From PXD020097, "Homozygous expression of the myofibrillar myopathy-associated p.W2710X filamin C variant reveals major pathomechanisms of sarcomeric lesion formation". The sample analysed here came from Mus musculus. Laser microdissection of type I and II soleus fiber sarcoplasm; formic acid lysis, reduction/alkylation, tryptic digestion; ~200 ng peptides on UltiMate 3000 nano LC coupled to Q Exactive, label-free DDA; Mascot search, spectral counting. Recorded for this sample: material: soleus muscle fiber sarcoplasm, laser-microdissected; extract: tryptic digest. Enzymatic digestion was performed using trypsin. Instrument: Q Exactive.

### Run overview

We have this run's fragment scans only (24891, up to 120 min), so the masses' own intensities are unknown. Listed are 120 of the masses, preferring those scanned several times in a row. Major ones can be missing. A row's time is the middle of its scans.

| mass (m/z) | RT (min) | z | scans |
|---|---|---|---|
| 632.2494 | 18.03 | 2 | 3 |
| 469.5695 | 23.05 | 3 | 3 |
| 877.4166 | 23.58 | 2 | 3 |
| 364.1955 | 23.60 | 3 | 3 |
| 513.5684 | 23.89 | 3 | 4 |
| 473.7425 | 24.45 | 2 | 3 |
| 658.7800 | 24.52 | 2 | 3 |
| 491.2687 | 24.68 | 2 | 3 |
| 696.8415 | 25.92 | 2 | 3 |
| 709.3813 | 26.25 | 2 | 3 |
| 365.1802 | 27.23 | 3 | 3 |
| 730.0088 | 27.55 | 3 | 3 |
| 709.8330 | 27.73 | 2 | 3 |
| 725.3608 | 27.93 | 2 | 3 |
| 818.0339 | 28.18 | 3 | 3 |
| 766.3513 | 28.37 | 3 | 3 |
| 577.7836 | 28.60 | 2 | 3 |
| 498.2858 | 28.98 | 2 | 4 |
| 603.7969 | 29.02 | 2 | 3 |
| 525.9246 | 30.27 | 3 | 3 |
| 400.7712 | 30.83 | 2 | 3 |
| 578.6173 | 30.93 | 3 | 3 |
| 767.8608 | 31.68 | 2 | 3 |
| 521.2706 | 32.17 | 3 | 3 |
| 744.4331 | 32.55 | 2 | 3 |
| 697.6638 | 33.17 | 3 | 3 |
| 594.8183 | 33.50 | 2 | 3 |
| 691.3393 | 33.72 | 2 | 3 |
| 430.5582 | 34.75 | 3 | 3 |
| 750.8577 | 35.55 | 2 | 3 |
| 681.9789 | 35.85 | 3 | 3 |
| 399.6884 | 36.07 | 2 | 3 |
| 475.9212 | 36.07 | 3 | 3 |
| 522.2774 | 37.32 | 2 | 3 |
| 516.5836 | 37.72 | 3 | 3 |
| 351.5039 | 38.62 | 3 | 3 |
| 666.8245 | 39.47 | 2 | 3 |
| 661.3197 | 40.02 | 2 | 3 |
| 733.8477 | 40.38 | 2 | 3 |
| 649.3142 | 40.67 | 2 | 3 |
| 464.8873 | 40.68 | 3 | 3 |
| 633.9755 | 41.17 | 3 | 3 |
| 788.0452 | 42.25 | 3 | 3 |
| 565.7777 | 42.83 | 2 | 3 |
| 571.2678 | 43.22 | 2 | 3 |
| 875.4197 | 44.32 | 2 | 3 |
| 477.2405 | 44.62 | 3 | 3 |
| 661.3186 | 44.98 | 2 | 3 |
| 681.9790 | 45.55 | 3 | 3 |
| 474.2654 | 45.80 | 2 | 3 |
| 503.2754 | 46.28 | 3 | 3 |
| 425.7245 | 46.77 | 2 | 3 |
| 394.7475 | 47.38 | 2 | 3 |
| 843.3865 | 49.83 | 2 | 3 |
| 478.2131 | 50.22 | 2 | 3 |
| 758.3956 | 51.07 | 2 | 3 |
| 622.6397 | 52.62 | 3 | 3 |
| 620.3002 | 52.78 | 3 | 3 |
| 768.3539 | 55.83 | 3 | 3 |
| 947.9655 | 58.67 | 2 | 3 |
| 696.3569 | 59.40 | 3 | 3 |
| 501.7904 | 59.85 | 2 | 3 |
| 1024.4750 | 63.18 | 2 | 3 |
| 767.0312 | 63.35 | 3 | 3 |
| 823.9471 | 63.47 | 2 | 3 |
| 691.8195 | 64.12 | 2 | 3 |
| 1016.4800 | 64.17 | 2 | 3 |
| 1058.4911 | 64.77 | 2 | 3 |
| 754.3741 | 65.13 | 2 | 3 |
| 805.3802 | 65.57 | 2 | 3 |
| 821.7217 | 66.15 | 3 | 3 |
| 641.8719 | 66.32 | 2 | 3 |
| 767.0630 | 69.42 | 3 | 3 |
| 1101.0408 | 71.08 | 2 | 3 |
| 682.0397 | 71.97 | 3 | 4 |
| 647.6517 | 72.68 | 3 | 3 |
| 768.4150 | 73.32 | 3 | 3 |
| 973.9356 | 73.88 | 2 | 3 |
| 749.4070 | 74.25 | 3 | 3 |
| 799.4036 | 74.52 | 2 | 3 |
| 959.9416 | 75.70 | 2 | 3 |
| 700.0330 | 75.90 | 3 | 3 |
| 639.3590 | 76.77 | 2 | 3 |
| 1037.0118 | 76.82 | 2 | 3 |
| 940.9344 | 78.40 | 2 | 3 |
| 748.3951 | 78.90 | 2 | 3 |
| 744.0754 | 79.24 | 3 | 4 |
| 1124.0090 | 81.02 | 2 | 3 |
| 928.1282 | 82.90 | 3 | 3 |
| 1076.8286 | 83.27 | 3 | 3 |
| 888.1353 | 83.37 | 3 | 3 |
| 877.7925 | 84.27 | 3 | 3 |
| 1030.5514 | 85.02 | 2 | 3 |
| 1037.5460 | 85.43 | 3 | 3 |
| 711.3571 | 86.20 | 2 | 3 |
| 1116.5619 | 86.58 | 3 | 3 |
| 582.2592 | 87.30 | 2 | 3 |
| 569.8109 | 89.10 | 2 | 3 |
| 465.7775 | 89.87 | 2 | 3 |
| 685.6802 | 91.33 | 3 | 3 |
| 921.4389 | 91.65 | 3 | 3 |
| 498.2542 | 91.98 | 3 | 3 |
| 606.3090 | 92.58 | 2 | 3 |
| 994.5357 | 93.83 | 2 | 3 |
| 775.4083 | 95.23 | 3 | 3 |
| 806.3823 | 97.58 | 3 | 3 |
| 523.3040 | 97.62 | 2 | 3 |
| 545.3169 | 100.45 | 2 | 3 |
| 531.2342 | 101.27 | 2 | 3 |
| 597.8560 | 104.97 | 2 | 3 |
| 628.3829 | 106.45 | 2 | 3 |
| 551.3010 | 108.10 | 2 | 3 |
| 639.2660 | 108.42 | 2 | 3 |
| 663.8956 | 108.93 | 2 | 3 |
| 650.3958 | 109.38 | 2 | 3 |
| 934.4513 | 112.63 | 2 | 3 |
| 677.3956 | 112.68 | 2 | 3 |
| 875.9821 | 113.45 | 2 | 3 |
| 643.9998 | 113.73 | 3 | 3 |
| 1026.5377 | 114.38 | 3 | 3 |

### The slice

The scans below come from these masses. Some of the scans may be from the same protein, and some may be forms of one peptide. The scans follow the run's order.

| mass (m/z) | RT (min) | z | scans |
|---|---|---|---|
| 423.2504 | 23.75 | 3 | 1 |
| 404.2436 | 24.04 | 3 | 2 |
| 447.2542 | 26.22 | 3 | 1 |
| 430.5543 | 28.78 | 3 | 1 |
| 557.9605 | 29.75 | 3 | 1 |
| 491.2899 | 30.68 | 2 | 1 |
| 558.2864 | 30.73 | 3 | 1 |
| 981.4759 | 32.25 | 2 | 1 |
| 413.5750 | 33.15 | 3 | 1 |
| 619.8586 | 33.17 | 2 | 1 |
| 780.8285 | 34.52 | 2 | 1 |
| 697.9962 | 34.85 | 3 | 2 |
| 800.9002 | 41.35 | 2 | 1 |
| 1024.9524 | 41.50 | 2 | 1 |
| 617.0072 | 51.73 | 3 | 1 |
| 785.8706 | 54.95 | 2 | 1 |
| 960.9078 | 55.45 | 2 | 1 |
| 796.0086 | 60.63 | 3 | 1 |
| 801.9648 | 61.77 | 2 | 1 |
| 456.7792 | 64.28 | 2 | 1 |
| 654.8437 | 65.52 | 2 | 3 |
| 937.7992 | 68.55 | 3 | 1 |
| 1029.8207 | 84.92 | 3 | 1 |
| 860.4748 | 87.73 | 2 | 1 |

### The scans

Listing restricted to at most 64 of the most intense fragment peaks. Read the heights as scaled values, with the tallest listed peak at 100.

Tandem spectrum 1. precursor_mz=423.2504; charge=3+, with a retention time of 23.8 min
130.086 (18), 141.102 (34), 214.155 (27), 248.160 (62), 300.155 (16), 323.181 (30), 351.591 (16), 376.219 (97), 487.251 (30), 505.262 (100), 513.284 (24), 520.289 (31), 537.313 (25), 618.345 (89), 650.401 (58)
Peptide matches:
* [Carbamidomethyl]-KHTLIIEGATK (confidence 70%)
* something unlisted (confidence 30%)
Fragment matches:
130.086  y1-NH3
248.160  y2
300.155  int. IEG
323.181  b2
376.219  y4
487.251  y5-H2O
505.262  y5
520.289  b4-NH3
537.313  b4
618.345  y6
650.401  b5

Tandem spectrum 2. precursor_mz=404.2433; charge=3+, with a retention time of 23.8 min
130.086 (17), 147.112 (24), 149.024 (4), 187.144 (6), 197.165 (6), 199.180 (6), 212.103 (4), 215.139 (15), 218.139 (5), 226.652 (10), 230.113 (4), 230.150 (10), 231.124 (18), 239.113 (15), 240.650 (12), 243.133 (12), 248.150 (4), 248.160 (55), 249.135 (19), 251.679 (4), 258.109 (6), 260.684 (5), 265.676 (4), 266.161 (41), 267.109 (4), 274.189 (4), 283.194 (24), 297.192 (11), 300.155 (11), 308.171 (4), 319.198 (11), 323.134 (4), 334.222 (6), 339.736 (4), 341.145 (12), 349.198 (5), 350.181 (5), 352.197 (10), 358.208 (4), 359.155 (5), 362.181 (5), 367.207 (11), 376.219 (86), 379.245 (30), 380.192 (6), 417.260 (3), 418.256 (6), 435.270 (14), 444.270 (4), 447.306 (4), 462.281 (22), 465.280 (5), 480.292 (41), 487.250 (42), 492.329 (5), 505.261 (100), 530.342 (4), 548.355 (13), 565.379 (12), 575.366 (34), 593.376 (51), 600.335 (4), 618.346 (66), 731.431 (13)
Peptide matches:
* KHTLIIEGATK (confidence 98%)
Fragment matches:
130.086  y1-NH3
147.112  y1
187.144  int. TL-CO
212.103  int. GAT-H2O
215.139  int. TL
230.113  int. GAT
230.150  y2-H2O
239.113  int. HT
240.650  b4++
243.133  int. IE
248.150  b2-H2O
248.160  y2
249.135  b2-NH3
258.109  int. EGA
266.161  b2
297.192  b5++
300.155  int. IEG
319.198  y3
349.198  b3-H2O
350.181  b3-NH3
352.197  int. HTL
358.208  y4-H2O
359.155  int. EGAT
367.207  b3
376.219  y4
418.256  b7++
462.281  b4-H2O
465.280  int. HTLI
480.292  b4
487.250  y5-H2O
505.261  y5
565.379  a5
575.366  b5-H2O
593.376  b5
600.335  y6-H2O
618.346  y6
731.431  y7

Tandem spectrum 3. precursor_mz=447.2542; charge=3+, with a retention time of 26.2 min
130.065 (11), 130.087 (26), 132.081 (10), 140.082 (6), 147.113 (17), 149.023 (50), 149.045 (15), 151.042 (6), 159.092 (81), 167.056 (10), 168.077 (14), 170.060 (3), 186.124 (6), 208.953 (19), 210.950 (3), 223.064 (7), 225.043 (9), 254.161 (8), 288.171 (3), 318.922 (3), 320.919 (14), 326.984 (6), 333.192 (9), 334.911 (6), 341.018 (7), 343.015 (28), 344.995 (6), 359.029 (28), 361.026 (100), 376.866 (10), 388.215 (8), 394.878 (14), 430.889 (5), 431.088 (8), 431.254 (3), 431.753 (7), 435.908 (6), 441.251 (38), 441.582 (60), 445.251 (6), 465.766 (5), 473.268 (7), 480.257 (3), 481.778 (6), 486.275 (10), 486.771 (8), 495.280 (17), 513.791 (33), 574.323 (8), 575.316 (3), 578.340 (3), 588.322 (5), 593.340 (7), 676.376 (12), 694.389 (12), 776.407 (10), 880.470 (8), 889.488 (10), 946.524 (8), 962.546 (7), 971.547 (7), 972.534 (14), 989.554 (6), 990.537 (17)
Peptide matches:
* QGKPRPELTWK (confidence 75%)
* something unlisted (confidence 25%)
Fragment matches:
130.087  y1-NH3
147.113  y1
159.092  W immonium
168.077  b2-H2O
186.124  int. GK
254.161  int. PR
333.192  y2
388.215  b7-H2O++
441.251  precursor-H2O+++
441.582  precursor-NH3+++
445.251  b8-NH3++
480.257  int. PRPE
495.280  b9-H2O++
513.791  y8++
588.322  b10-H2O++
593.340  int. PRPEL
676.376  y5
694.389  int. PRPELT
776.407  b7-NH3
889.488  b8-NH3
989.554  b9-H2O
990.537  b9-NH3

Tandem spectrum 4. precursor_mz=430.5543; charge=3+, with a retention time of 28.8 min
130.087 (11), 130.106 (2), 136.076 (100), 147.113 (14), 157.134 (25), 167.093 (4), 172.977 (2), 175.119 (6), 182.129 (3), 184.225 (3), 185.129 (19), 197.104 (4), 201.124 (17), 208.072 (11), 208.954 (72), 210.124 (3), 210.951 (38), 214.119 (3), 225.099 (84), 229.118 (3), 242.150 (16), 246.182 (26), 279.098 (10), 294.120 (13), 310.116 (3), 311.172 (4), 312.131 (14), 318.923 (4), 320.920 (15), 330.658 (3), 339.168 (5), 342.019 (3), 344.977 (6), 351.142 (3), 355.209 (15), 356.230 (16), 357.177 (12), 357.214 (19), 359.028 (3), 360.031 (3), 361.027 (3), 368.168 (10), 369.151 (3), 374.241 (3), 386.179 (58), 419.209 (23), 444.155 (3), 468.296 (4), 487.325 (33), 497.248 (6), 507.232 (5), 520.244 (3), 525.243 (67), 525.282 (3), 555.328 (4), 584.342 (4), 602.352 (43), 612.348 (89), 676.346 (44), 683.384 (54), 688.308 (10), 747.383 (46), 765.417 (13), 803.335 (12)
Peptide matches:
* SHSGK[Formyl]YDLQVK (confidence 90%)
Fragment matches:
130.087  y1-NH3
136.076  Y immonium
147.113  y1
197.104  a2
201.124  int. DL-CO
214.119  int. GK[Formyl]
225.099  b2
229.118  int. DL
242.150  int. LQ
246.182  y2
279.098  int. YD
294.120  b3-H2O
312.131  b3
351.142  b4-H2O
356.230  y3-H2O
357.177  int. DLQ
357.214  y3-NH3
369.151  b4
374.241  y3
487.325  y4
497.248  a5
507.232  b5-H2O
520.244  int. YDLQ
525.243  b5
584.342  y5-H2O
602.352  y5
688.308  b6
765.417  y6
803.335  b7

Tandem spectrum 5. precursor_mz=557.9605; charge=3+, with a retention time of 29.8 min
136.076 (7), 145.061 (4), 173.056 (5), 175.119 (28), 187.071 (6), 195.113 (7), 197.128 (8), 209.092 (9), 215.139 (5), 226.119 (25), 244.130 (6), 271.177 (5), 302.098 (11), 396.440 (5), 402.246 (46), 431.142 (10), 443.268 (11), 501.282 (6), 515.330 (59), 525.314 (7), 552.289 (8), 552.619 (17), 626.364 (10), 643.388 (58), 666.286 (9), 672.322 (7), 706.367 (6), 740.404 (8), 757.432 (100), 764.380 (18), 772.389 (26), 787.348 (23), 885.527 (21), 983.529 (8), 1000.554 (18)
Peptide matches:
* KDGEEIDKNQINIR (confidence 99%)
Fragment matches:
145.061  int. DG-CO
173.056  int. DG
175.119  y1
187.071  int. GE
226.119  b2-H2O
244.130  b2
271.177  y2-NH3
302.098  int. DGE
402.246  y3
431.142  int. DGEE
443.268  y7++
515.330  y4
552.289  precursor-NH3+++
626.364  y5-NH3
643.388  y5
672.322  b6
706.367  y12-NH3++
740.404  y6-NH3
757.432  y6
772.389  y13++
787.348  b7
885.527  y7
983.529  y8-NH3
1000.554  y8

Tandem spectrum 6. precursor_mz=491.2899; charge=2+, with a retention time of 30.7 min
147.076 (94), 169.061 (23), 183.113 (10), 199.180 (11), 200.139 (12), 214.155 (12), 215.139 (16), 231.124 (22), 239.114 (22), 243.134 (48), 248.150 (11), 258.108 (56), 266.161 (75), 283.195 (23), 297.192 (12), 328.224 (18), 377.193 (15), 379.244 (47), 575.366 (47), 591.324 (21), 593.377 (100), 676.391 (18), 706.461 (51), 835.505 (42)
Relative to scan 2, the neutral mass is about 229.14 Da lighter. Recurring here: that scan's b2, b5 and b5++. Shifted by that mass: that scan's y4 to 147.076 (y2 here).
Peptide matches:
* KHTLIIEGA (confidence 95%)
Fragment matches:
147.076  y2
215.139  int. TL
239.114  int. HT
243.134  int. IE
248.150  b2-H2O
258.108  y3-H2O
266.161  b2
297.192  b5++
328.224  int. TLI
575.366  b5-H2O
593.377  b5
706.461  b6
835.505  b7

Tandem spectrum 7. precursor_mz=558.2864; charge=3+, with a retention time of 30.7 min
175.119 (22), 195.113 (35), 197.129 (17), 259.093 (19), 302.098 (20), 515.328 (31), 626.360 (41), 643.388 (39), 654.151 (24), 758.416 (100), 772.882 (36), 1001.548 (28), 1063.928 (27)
Relative to scan 5, the neutral mass is about 0.98 Da heavier. The peaks in common include scan 5's y1, y4 and y5. Moved by the same mass, divided by the ion's charge: scan 5's y6 to 758.416, y8 to 1001.548, y13++ to 772.882.
Peptide matches:
* KDGEEIDKN[Deamidated]QINIR (confidence 90%)
Fragment matches:
175.119  y1
259.093  int. EE
302.098  int. DGE
515.328  y4
626.360  y5-NH3
643.388  y5
758.416  y6
772.882  y13++
1001.548  y8

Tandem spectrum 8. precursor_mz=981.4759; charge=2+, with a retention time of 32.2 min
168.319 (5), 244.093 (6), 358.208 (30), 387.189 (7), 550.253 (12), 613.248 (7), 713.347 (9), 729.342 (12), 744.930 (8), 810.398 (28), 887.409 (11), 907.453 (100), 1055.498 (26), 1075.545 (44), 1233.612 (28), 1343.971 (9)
Peptide matches:
* KEENEVSAPAPPPEEPNK (confidence 90%)
Fragment matches:
244.093  int. EN
358.208  y3
387.189  b3
550.253  int. PPPEE
613.248  b5-NH3
713.347  y6
729.342  b6
810.398  y7
887.409  b8
907.453  y8
1055.498  b10
1075.545  y10
1233.612  y12

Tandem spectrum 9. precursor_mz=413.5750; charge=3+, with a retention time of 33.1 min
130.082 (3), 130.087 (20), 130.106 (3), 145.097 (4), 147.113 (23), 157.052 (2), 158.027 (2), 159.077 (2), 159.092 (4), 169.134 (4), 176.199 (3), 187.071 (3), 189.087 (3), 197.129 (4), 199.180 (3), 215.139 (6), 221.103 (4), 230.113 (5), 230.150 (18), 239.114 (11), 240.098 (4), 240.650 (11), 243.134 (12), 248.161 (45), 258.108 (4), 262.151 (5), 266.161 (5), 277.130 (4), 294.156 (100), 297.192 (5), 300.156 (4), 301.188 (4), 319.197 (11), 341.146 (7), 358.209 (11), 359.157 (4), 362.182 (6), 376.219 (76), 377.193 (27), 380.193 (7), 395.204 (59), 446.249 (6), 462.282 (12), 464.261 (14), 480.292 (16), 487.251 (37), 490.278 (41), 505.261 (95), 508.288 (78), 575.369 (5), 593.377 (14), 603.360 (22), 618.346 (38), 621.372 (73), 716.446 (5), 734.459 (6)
Compared with scan 2, the neutral mass is about 28.00 Da heavier. Shared peaks include scan 2's y1, y2, y3, y4, y5 and y6. Shifted by that mass: that scan's b2 to 294.156, b3 to 395.204, b4 to 508.288, b5 to 621.372.
Peptide matches:
* K[Formyl]HTLIIEGATK (confidence 85%)
* something unlisted (confidence 15%)
Fragment matches:
130.087  y1-NH3
147.113  y1
159.077  int. EG-CO
187.071  int. EG
197.129  int. TL-H2O
215.139  int. TL
221.103  int. HT-H2O
230.113  int. GAT
230.150  y2-H2O
239.114  int. HT
240.098  int. EGA-H2O
243.134  int. IE
248.161  y2
258.108  int. EGA
266.161  a2
277.130  b2-NH3
294.156  b2
300.156  int. IEG
301.188  y3-H2O
319.197  y3
358.209  y4-H2O
359.157  int. EGAT
376.219  y4
377.193  b3-H2O
395.204  b3
480.292  a4
487.251  y5-H2O
490.278  b4-H2O
505.261  y5
508.288  b4
593.377  a5
603.360  b5-H2O
618.346  y6
621.372  b5
716.446  b6-H2O
734.459  b6

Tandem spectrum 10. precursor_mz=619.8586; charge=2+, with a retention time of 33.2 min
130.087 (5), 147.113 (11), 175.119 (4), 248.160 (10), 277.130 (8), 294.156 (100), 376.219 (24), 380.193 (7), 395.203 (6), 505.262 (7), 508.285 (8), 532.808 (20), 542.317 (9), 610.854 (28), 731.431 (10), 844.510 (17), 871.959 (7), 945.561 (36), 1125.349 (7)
Same neutral mass as scan 9, at another charge and at about the same time. Recurring here: scan 9's b2, b3, b4, y1, y2, y4 and y5.
Peptide matches:
* K[Formyl]HTLIIEGATK (confidence 60%)
* [Formyl]-KHTLIIEGATK (confidence 30%)
Too few site-determining ions to place the modification firmly.
Fragment matches, assuming the first:
130.087  y1-NH3
147.113  y1
248.160  y2
277.130  b2-NH3
294.156  b2
376.219  y4
395.203  b3
505.262  y5
508.285  b4
532.808  y10-H2O++
610.854  precursor-H2O++
731.431  y7
844.510  y8
945.561  y9

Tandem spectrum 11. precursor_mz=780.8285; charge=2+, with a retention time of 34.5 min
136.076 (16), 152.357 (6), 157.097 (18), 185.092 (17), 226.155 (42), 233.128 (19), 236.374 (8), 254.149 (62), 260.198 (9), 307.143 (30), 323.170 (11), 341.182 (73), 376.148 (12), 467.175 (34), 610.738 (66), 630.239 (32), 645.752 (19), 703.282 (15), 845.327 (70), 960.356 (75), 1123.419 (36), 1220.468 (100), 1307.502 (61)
Peptide matches:
* K[Formyl]PSPYDGGTYC[Carbamidomethyl]C[Carbamidomethyl]K (confidence 90%)
Fragment matches:
136.076  Y immonium
157.097  int. PS-CO
185.092  int. PS
226.155  a2
254.149  b2
307.143  y2
323.170  b3-H2O
341.182  b3
376.148  int. PYD
467.175  y3
610.738  y10++
630.239  y4
845.327  y7
960.356  y8
1123.419  y9
1220.468  y10
1307.502  y11

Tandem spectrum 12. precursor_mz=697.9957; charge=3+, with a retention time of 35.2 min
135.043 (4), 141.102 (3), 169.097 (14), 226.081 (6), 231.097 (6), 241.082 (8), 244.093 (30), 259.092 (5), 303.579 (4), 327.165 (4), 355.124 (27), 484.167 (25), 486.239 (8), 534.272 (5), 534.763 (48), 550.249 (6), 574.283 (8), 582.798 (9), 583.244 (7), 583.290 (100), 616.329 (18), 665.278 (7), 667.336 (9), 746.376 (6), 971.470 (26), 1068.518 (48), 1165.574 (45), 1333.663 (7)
Peptide matches:
* EENEVSAPAPPPEEPN[Deamidated]KEK (confidence 85%)
* something unlisted (confidence 15%)
Fragment matches:
141.102  int. AP-CO
169.097  int. AP
226.081  int. EN-H2O
231.097  a2
241.082  b2-H2O
244.093  int. EN
259.092  b2
327.165  int. SAPA
355.124  b3-H2O
484.167  b4-H2O
486.239  y8++
534.763  y9++
550.249  int. PPPEE
574.283  y10-H2O++
583.290  y10++
616.329  y5
665.278  int. PPEEPN[Deamidated]
667.336  y12++
746.376  y14++
971.470  y8
1068.518  y9
1165.574  y10
1333.663  y12

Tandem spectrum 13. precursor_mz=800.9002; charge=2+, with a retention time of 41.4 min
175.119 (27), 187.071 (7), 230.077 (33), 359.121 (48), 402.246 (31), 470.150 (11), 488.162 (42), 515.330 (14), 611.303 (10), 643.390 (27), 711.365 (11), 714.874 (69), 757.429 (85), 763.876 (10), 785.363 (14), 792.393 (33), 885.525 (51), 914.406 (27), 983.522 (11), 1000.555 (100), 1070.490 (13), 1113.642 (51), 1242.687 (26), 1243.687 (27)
Compared with scan 5, this peptide measures about 71.07 Da lighter. Recurring here: scan 5's y1, y3, y4, y5, y6, y7 and y8.
Peptide matches:
* [Carbamidomethyl]-DGEEIDKNQINIR (confidence 90%)
Fragment matches:
175.119  y1
187.071  int. GE
230.077  b2
359.121  b3
402.246  y3
470.150  b4-H2O
488.162  b4
515.330  y4
643.390  y5
714.874  y12++
757.429  y6
792.393  precursor-NH3++
885.525  y7
983.522  y8-NH3
1000.555  y8
1113.642  y9
1242.687  y10
1243.687  y10 isotope

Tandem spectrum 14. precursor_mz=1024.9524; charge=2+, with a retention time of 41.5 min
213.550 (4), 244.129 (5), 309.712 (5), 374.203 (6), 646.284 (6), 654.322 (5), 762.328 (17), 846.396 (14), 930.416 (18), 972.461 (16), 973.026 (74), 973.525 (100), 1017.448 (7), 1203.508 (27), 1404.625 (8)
Peptide matches:
* KDSEWSLGESPAGGEEQDK (confidence 90%)
Fragment matches:
244.129  b2
646.284  b5
762.328  y7
846.396  b7
930.416  y9
1017.448  y10
1203.508  y12

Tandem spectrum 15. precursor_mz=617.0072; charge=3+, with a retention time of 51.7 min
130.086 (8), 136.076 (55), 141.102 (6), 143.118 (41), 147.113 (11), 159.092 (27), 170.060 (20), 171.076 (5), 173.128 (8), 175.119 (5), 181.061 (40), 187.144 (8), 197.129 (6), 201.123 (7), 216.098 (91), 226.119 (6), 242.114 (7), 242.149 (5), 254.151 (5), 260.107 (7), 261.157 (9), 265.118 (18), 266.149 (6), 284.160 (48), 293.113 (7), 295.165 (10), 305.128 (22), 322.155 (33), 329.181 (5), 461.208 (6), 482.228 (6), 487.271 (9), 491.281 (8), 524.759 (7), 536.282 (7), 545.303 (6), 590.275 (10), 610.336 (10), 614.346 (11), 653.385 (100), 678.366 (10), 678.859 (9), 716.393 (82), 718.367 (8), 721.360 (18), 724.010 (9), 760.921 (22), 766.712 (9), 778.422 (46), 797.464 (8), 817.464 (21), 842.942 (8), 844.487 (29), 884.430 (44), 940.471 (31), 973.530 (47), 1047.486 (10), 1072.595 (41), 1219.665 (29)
Peptide matches:
* SQLSTLFVEKPQTGSVK (confidence 99%)
Fragment matches:
130.086  y1-NH3
147.113  y1
216.098  b2
329.181  b3
487.271  y9++
491.281  y5
610.336  y11++
716.393  y7
760.921  y14++
817.464  y15++
842.942  b16-H2O++
844.487  y8
973.530  y9
1072.595  y10
1219.665  y11

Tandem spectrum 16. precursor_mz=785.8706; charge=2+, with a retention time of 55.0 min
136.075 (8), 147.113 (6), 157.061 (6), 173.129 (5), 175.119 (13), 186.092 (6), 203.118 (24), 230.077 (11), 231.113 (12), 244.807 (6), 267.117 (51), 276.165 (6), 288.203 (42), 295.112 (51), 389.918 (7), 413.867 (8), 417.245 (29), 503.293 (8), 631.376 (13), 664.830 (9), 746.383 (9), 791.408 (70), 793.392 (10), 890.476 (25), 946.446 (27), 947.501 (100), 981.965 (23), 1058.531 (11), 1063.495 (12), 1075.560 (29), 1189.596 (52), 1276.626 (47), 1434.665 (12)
Peptide matches:
* M[Oxidation]FSNQGVC[Carbamidomethyl]TLEIR (confidence 99%)
Fragment matches:
175.119  y1
231.113  b2-CH4SO
267.117  a2
288.203  y2
295.112  b2
417.245  y3
631.376  y5
791.408  y6
890.476  y7
947.501  y8
1058.531  y9-NH3
1075.560  y9
1189.596  y10
1276.626  y11

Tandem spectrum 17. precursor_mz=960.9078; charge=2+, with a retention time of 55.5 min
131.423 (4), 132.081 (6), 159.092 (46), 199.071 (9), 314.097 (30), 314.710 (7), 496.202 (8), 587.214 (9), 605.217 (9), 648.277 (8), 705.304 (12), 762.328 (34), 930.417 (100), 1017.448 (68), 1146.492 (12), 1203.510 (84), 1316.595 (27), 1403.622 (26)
Relative to scan 14, the neutral mass is about 128.09 Da lighter. The peaks in common include that scan's y7, y9, y10 and y12.
Peptide matches:
* DSEWSLGESPAGGEEQDK (confidence 99%)
Fragment matches:
159.092  W immonium
314.097  b3-H2O
587.214  b5-H2O
605.217  b5
648.277  y5
705.304  y6
762.328  y7
930.417  y9
1017.448  y10
1146.492  y11
1203.510  y12
1316.595  y13
1403.622  y14

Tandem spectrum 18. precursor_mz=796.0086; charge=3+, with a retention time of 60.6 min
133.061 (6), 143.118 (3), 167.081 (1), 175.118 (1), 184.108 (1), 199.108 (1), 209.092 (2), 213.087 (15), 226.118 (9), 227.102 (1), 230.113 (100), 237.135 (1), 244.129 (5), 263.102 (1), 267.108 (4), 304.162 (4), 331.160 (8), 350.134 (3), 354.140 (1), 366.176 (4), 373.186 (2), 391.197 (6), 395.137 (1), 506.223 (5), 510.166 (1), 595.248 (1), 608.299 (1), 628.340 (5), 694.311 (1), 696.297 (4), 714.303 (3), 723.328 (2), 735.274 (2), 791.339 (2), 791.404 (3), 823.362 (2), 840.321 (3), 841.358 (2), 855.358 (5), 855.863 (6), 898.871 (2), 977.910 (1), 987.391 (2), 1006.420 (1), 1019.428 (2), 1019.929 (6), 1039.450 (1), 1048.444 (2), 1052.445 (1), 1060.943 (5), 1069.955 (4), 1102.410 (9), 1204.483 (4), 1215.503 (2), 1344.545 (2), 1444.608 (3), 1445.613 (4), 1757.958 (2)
Peptide matches:
* DKFDSC[Carbamidomethyl]SFDLEVHESTGTTPN (confidence 99%)
Fragment matches:
133.061  y1
199.108  int. TP
213.087  y2-NH3
226.118  b2-H2O
227.102  b2-NH3
230.113  y2
237.135  int. VH
244.129  b2
263.102  int. FD
267.108  int. HE
331.160  y3
350.134  int. FDS
354.140  int. HES
366.176  int. EVH
373.186  b3-H2O
391.197  b3
395.137  int. C[Carbamidomethyl]SF
506.223  b4
510.166  int. FDSC[Carbamidomethyl]
735.274  b6-H2O
840.321  b7
855.358  b14++
855.863  b14++ isotope
898.871  b15++
977.910  b17++
987.391  b8
1019.428  b18-H2O++
1019.929  b18-NH3++
1069.955  b19-H2O++
1102.410  b9
1215.503  b10
1344.545  b11

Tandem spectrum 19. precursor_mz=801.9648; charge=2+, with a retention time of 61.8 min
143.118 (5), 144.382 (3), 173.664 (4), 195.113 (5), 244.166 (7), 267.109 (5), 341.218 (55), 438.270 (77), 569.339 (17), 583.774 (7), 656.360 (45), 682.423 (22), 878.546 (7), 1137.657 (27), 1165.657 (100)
Peptide matches:
* [Carbamidomethyl]-LRLEIPVTGEPPPK (confidence 30%)
* something unlisted (confidence 70%)
Fragment matches:
143.118  a1
195.113  int. PP
244.166  y2
341.218  y3
438.270  y4
569.339  b4
682.423  b5
878.546  b7
1137.657  a10
1165.657  b10

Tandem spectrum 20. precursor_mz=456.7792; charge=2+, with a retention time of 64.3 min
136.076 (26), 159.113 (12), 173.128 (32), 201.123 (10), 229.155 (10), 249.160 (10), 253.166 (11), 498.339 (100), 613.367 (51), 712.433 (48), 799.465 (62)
Peptide matches:
* LSVDLRPL (confidence 99%)
Fragment matches:
173.128  a2
201.123  b2
229.155  y2
498.339  y4
613.367  y5
712.433  y6
799.465  y7

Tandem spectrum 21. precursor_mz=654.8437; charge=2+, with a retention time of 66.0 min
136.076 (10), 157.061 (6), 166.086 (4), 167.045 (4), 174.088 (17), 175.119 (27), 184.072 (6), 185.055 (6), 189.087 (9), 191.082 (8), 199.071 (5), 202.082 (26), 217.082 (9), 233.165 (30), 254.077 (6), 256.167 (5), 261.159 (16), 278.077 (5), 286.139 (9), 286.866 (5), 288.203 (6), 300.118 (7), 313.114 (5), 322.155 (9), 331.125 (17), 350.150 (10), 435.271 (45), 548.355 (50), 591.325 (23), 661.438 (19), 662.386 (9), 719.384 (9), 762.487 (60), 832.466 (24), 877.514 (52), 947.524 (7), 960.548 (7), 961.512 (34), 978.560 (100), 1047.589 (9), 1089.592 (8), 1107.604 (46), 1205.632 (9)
Peptide matches:
* NSETDTIIFIR (confidence 99%)
Fragment matches:
174.088  a2
175.119  y1
184.072  b2-H2O
185.055  b2-NH3
189.087  int. SE-CO
199.071  int. SE-H2O
202.082  b2
217.082  int. SE
233.165  int. IF-CO
261.159  int. IF
288.203  y2
313.114  b3-H2O
331.125  b3
435.271  y3
548.355  y4
661.438  y5
762.487  y6
877.514  y7
960.548  y8-H2O
978.560  y8
1089.592  y9-H2O
1107.604  y9

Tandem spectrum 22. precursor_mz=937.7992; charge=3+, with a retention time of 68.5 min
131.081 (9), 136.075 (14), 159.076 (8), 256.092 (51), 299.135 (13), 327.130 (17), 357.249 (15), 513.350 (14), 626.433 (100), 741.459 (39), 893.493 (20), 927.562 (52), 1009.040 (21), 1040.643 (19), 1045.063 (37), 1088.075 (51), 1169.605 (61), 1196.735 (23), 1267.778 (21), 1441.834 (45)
Peptide matches:
* ADSAEYSAMTTGGQSSAK[Formyl]LSVDLRPLK (confidence 40%)
* something unlisted (confidence 60%)
Fragment matches:
136.075  Y immonium
159.076  a2
256.092  b3-H2O
327.130  b4-H2O
357.249  y3
513.350  y4
626.433  y5
741.459  y6
927.562  y8
1009.040  y19++
1040.643  y9
1088.075  y21++
1169.605  y22++
1196.735  y10
1267.778  y11
1441.834  y13

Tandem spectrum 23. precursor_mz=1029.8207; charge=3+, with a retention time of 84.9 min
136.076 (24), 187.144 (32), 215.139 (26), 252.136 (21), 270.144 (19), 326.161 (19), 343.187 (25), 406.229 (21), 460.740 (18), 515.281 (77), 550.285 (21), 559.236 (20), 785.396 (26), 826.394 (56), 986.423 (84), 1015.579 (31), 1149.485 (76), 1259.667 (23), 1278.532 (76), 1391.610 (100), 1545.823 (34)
Peptide matches:
* WRPPDQIGAAGLDGYVLEYC[Carbamidomethyl]FEGSTSAK (confidence 90%)
Fragment matches:
136.076  Y immonium
326.161  b2-NH3
343.187  b2
406.229  y4
550.285  y6
826.394  y8
986.423  y9
1149.485  y10
1278.532  y11
1391.610  y12

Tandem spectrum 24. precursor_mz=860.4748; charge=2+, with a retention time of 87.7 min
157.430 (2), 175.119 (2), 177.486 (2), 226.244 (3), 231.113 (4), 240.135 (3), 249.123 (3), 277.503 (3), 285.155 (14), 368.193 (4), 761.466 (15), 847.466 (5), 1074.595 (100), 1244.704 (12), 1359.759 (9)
Peptide matches:
* FTINGLPTDAK[Formyl]IFVR (confidence 35%)
* something unlisted (confidence 65%)
Fragment matches:
175.119  y1
231.113  b2-H2O
249.123  b2
285.155  int. ING
761.466  y6
1074.595  y9
1244.704  y11

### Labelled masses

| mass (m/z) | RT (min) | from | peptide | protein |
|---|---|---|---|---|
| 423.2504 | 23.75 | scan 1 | [Carbamidomethyl]-KHTLIIEGATK (uncertain) | Mybpc1, if the peptide is right |
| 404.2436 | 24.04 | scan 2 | KHTLIIEGATK | Mybpc1 |
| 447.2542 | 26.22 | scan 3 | QGKPRPELTWK (uncertain) | Mybpc1, if the peptide is right |
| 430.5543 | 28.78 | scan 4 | SHSGK[Formyl]YDLQVK | Mybpc1 |
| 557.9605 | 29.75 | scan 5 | KDGEEIDKNQINIR | Mybpc1 |
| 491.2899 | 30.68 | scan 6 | KHTLIIEGA | Mybpc1 |
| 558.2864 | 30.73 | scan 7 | KDGEEIDKN[Deamidated]QINIR | Mybpc1 |
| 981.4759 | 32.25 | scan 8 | KEENEVSAPAPPPEEPNK | Mybpc1 |
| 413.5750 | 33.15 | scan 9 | K[Formyl]HTLIIEGATK | Mybpc1 |
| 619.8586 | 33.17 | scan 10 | K[Formyl]HTLIIEGATK (site uncertain) | Mybpc1 |
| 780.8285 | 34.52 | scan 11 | K[Formyl]PSPYDGGTYC[Carbamidomethyl]C[Carbamidomethyl]K | Mybpc1 |
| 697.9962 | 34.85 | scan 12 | EENEVSAPAPPPEEPN[Deamidated]KEK | Mybpc1 |
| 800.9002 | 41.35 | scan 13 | [Carbamidomethyl]-DGEEIDKNQINIR | Mybpc1 |
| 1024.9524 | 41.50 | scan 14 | KDSEWSLGESPAGGEEQDK | a variant or close relative of Mybpc1 |
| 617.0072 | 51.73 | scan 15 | SQLSTLFVEKPQTGSVK | Mybpc1 |
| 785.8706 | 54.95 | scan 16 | M[Oxidation]FSNQGVC[Carbamidomethyl]TLEIR | Mybpc1 |
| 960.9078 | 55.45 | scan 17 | DSEWSLGESPAGGEEQDK | a variant or close relative of Mybpc1 |
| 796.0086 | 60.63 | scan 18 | DKFDSC[Carbamidomethyl]SFDLEVHESTGTTPN | Mybpc1 |
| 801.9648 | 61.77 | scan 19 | [Carbamidomethyl]-LRLEIPVTGEPPPK (only a guess) | Mybpc1, if the peptide is right |
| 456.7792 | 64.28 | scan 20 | LSVDLRPL | Mybpc1 |
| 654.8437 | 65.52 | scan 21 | NSETDTIIFIR | Mybpc1 |
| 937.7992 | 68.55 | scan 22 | ADSAEYSAMTTGGQSSAK[Formyl]LSVDLRPLK (only a guess) | Mybpc1, if the peptide is right |
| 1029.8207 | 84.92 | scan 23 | WRPPDQIGAAGLDGYVLEYC[Carbamidomethyl]FEGSTSAK | a variant or close relative of Mybpc1 |
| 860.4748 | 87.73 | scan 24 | FTINGLPTDAK[Formyl]IFVR (only a guess) | Mybpc1, if the peptide is right |

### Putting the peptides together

- Scans 2, 4, 5, 6, 7, 8, 9, 10, 11, 12, 13, 14, 15, 16, 17, 18, 20, 21 and 23: 16 peptides of Myosin-binding protein C, slow-type (Mybpc1, Q6P6L5) or of its close relatives. Scans 1, 3, 19, 22 and 24 may belong here too.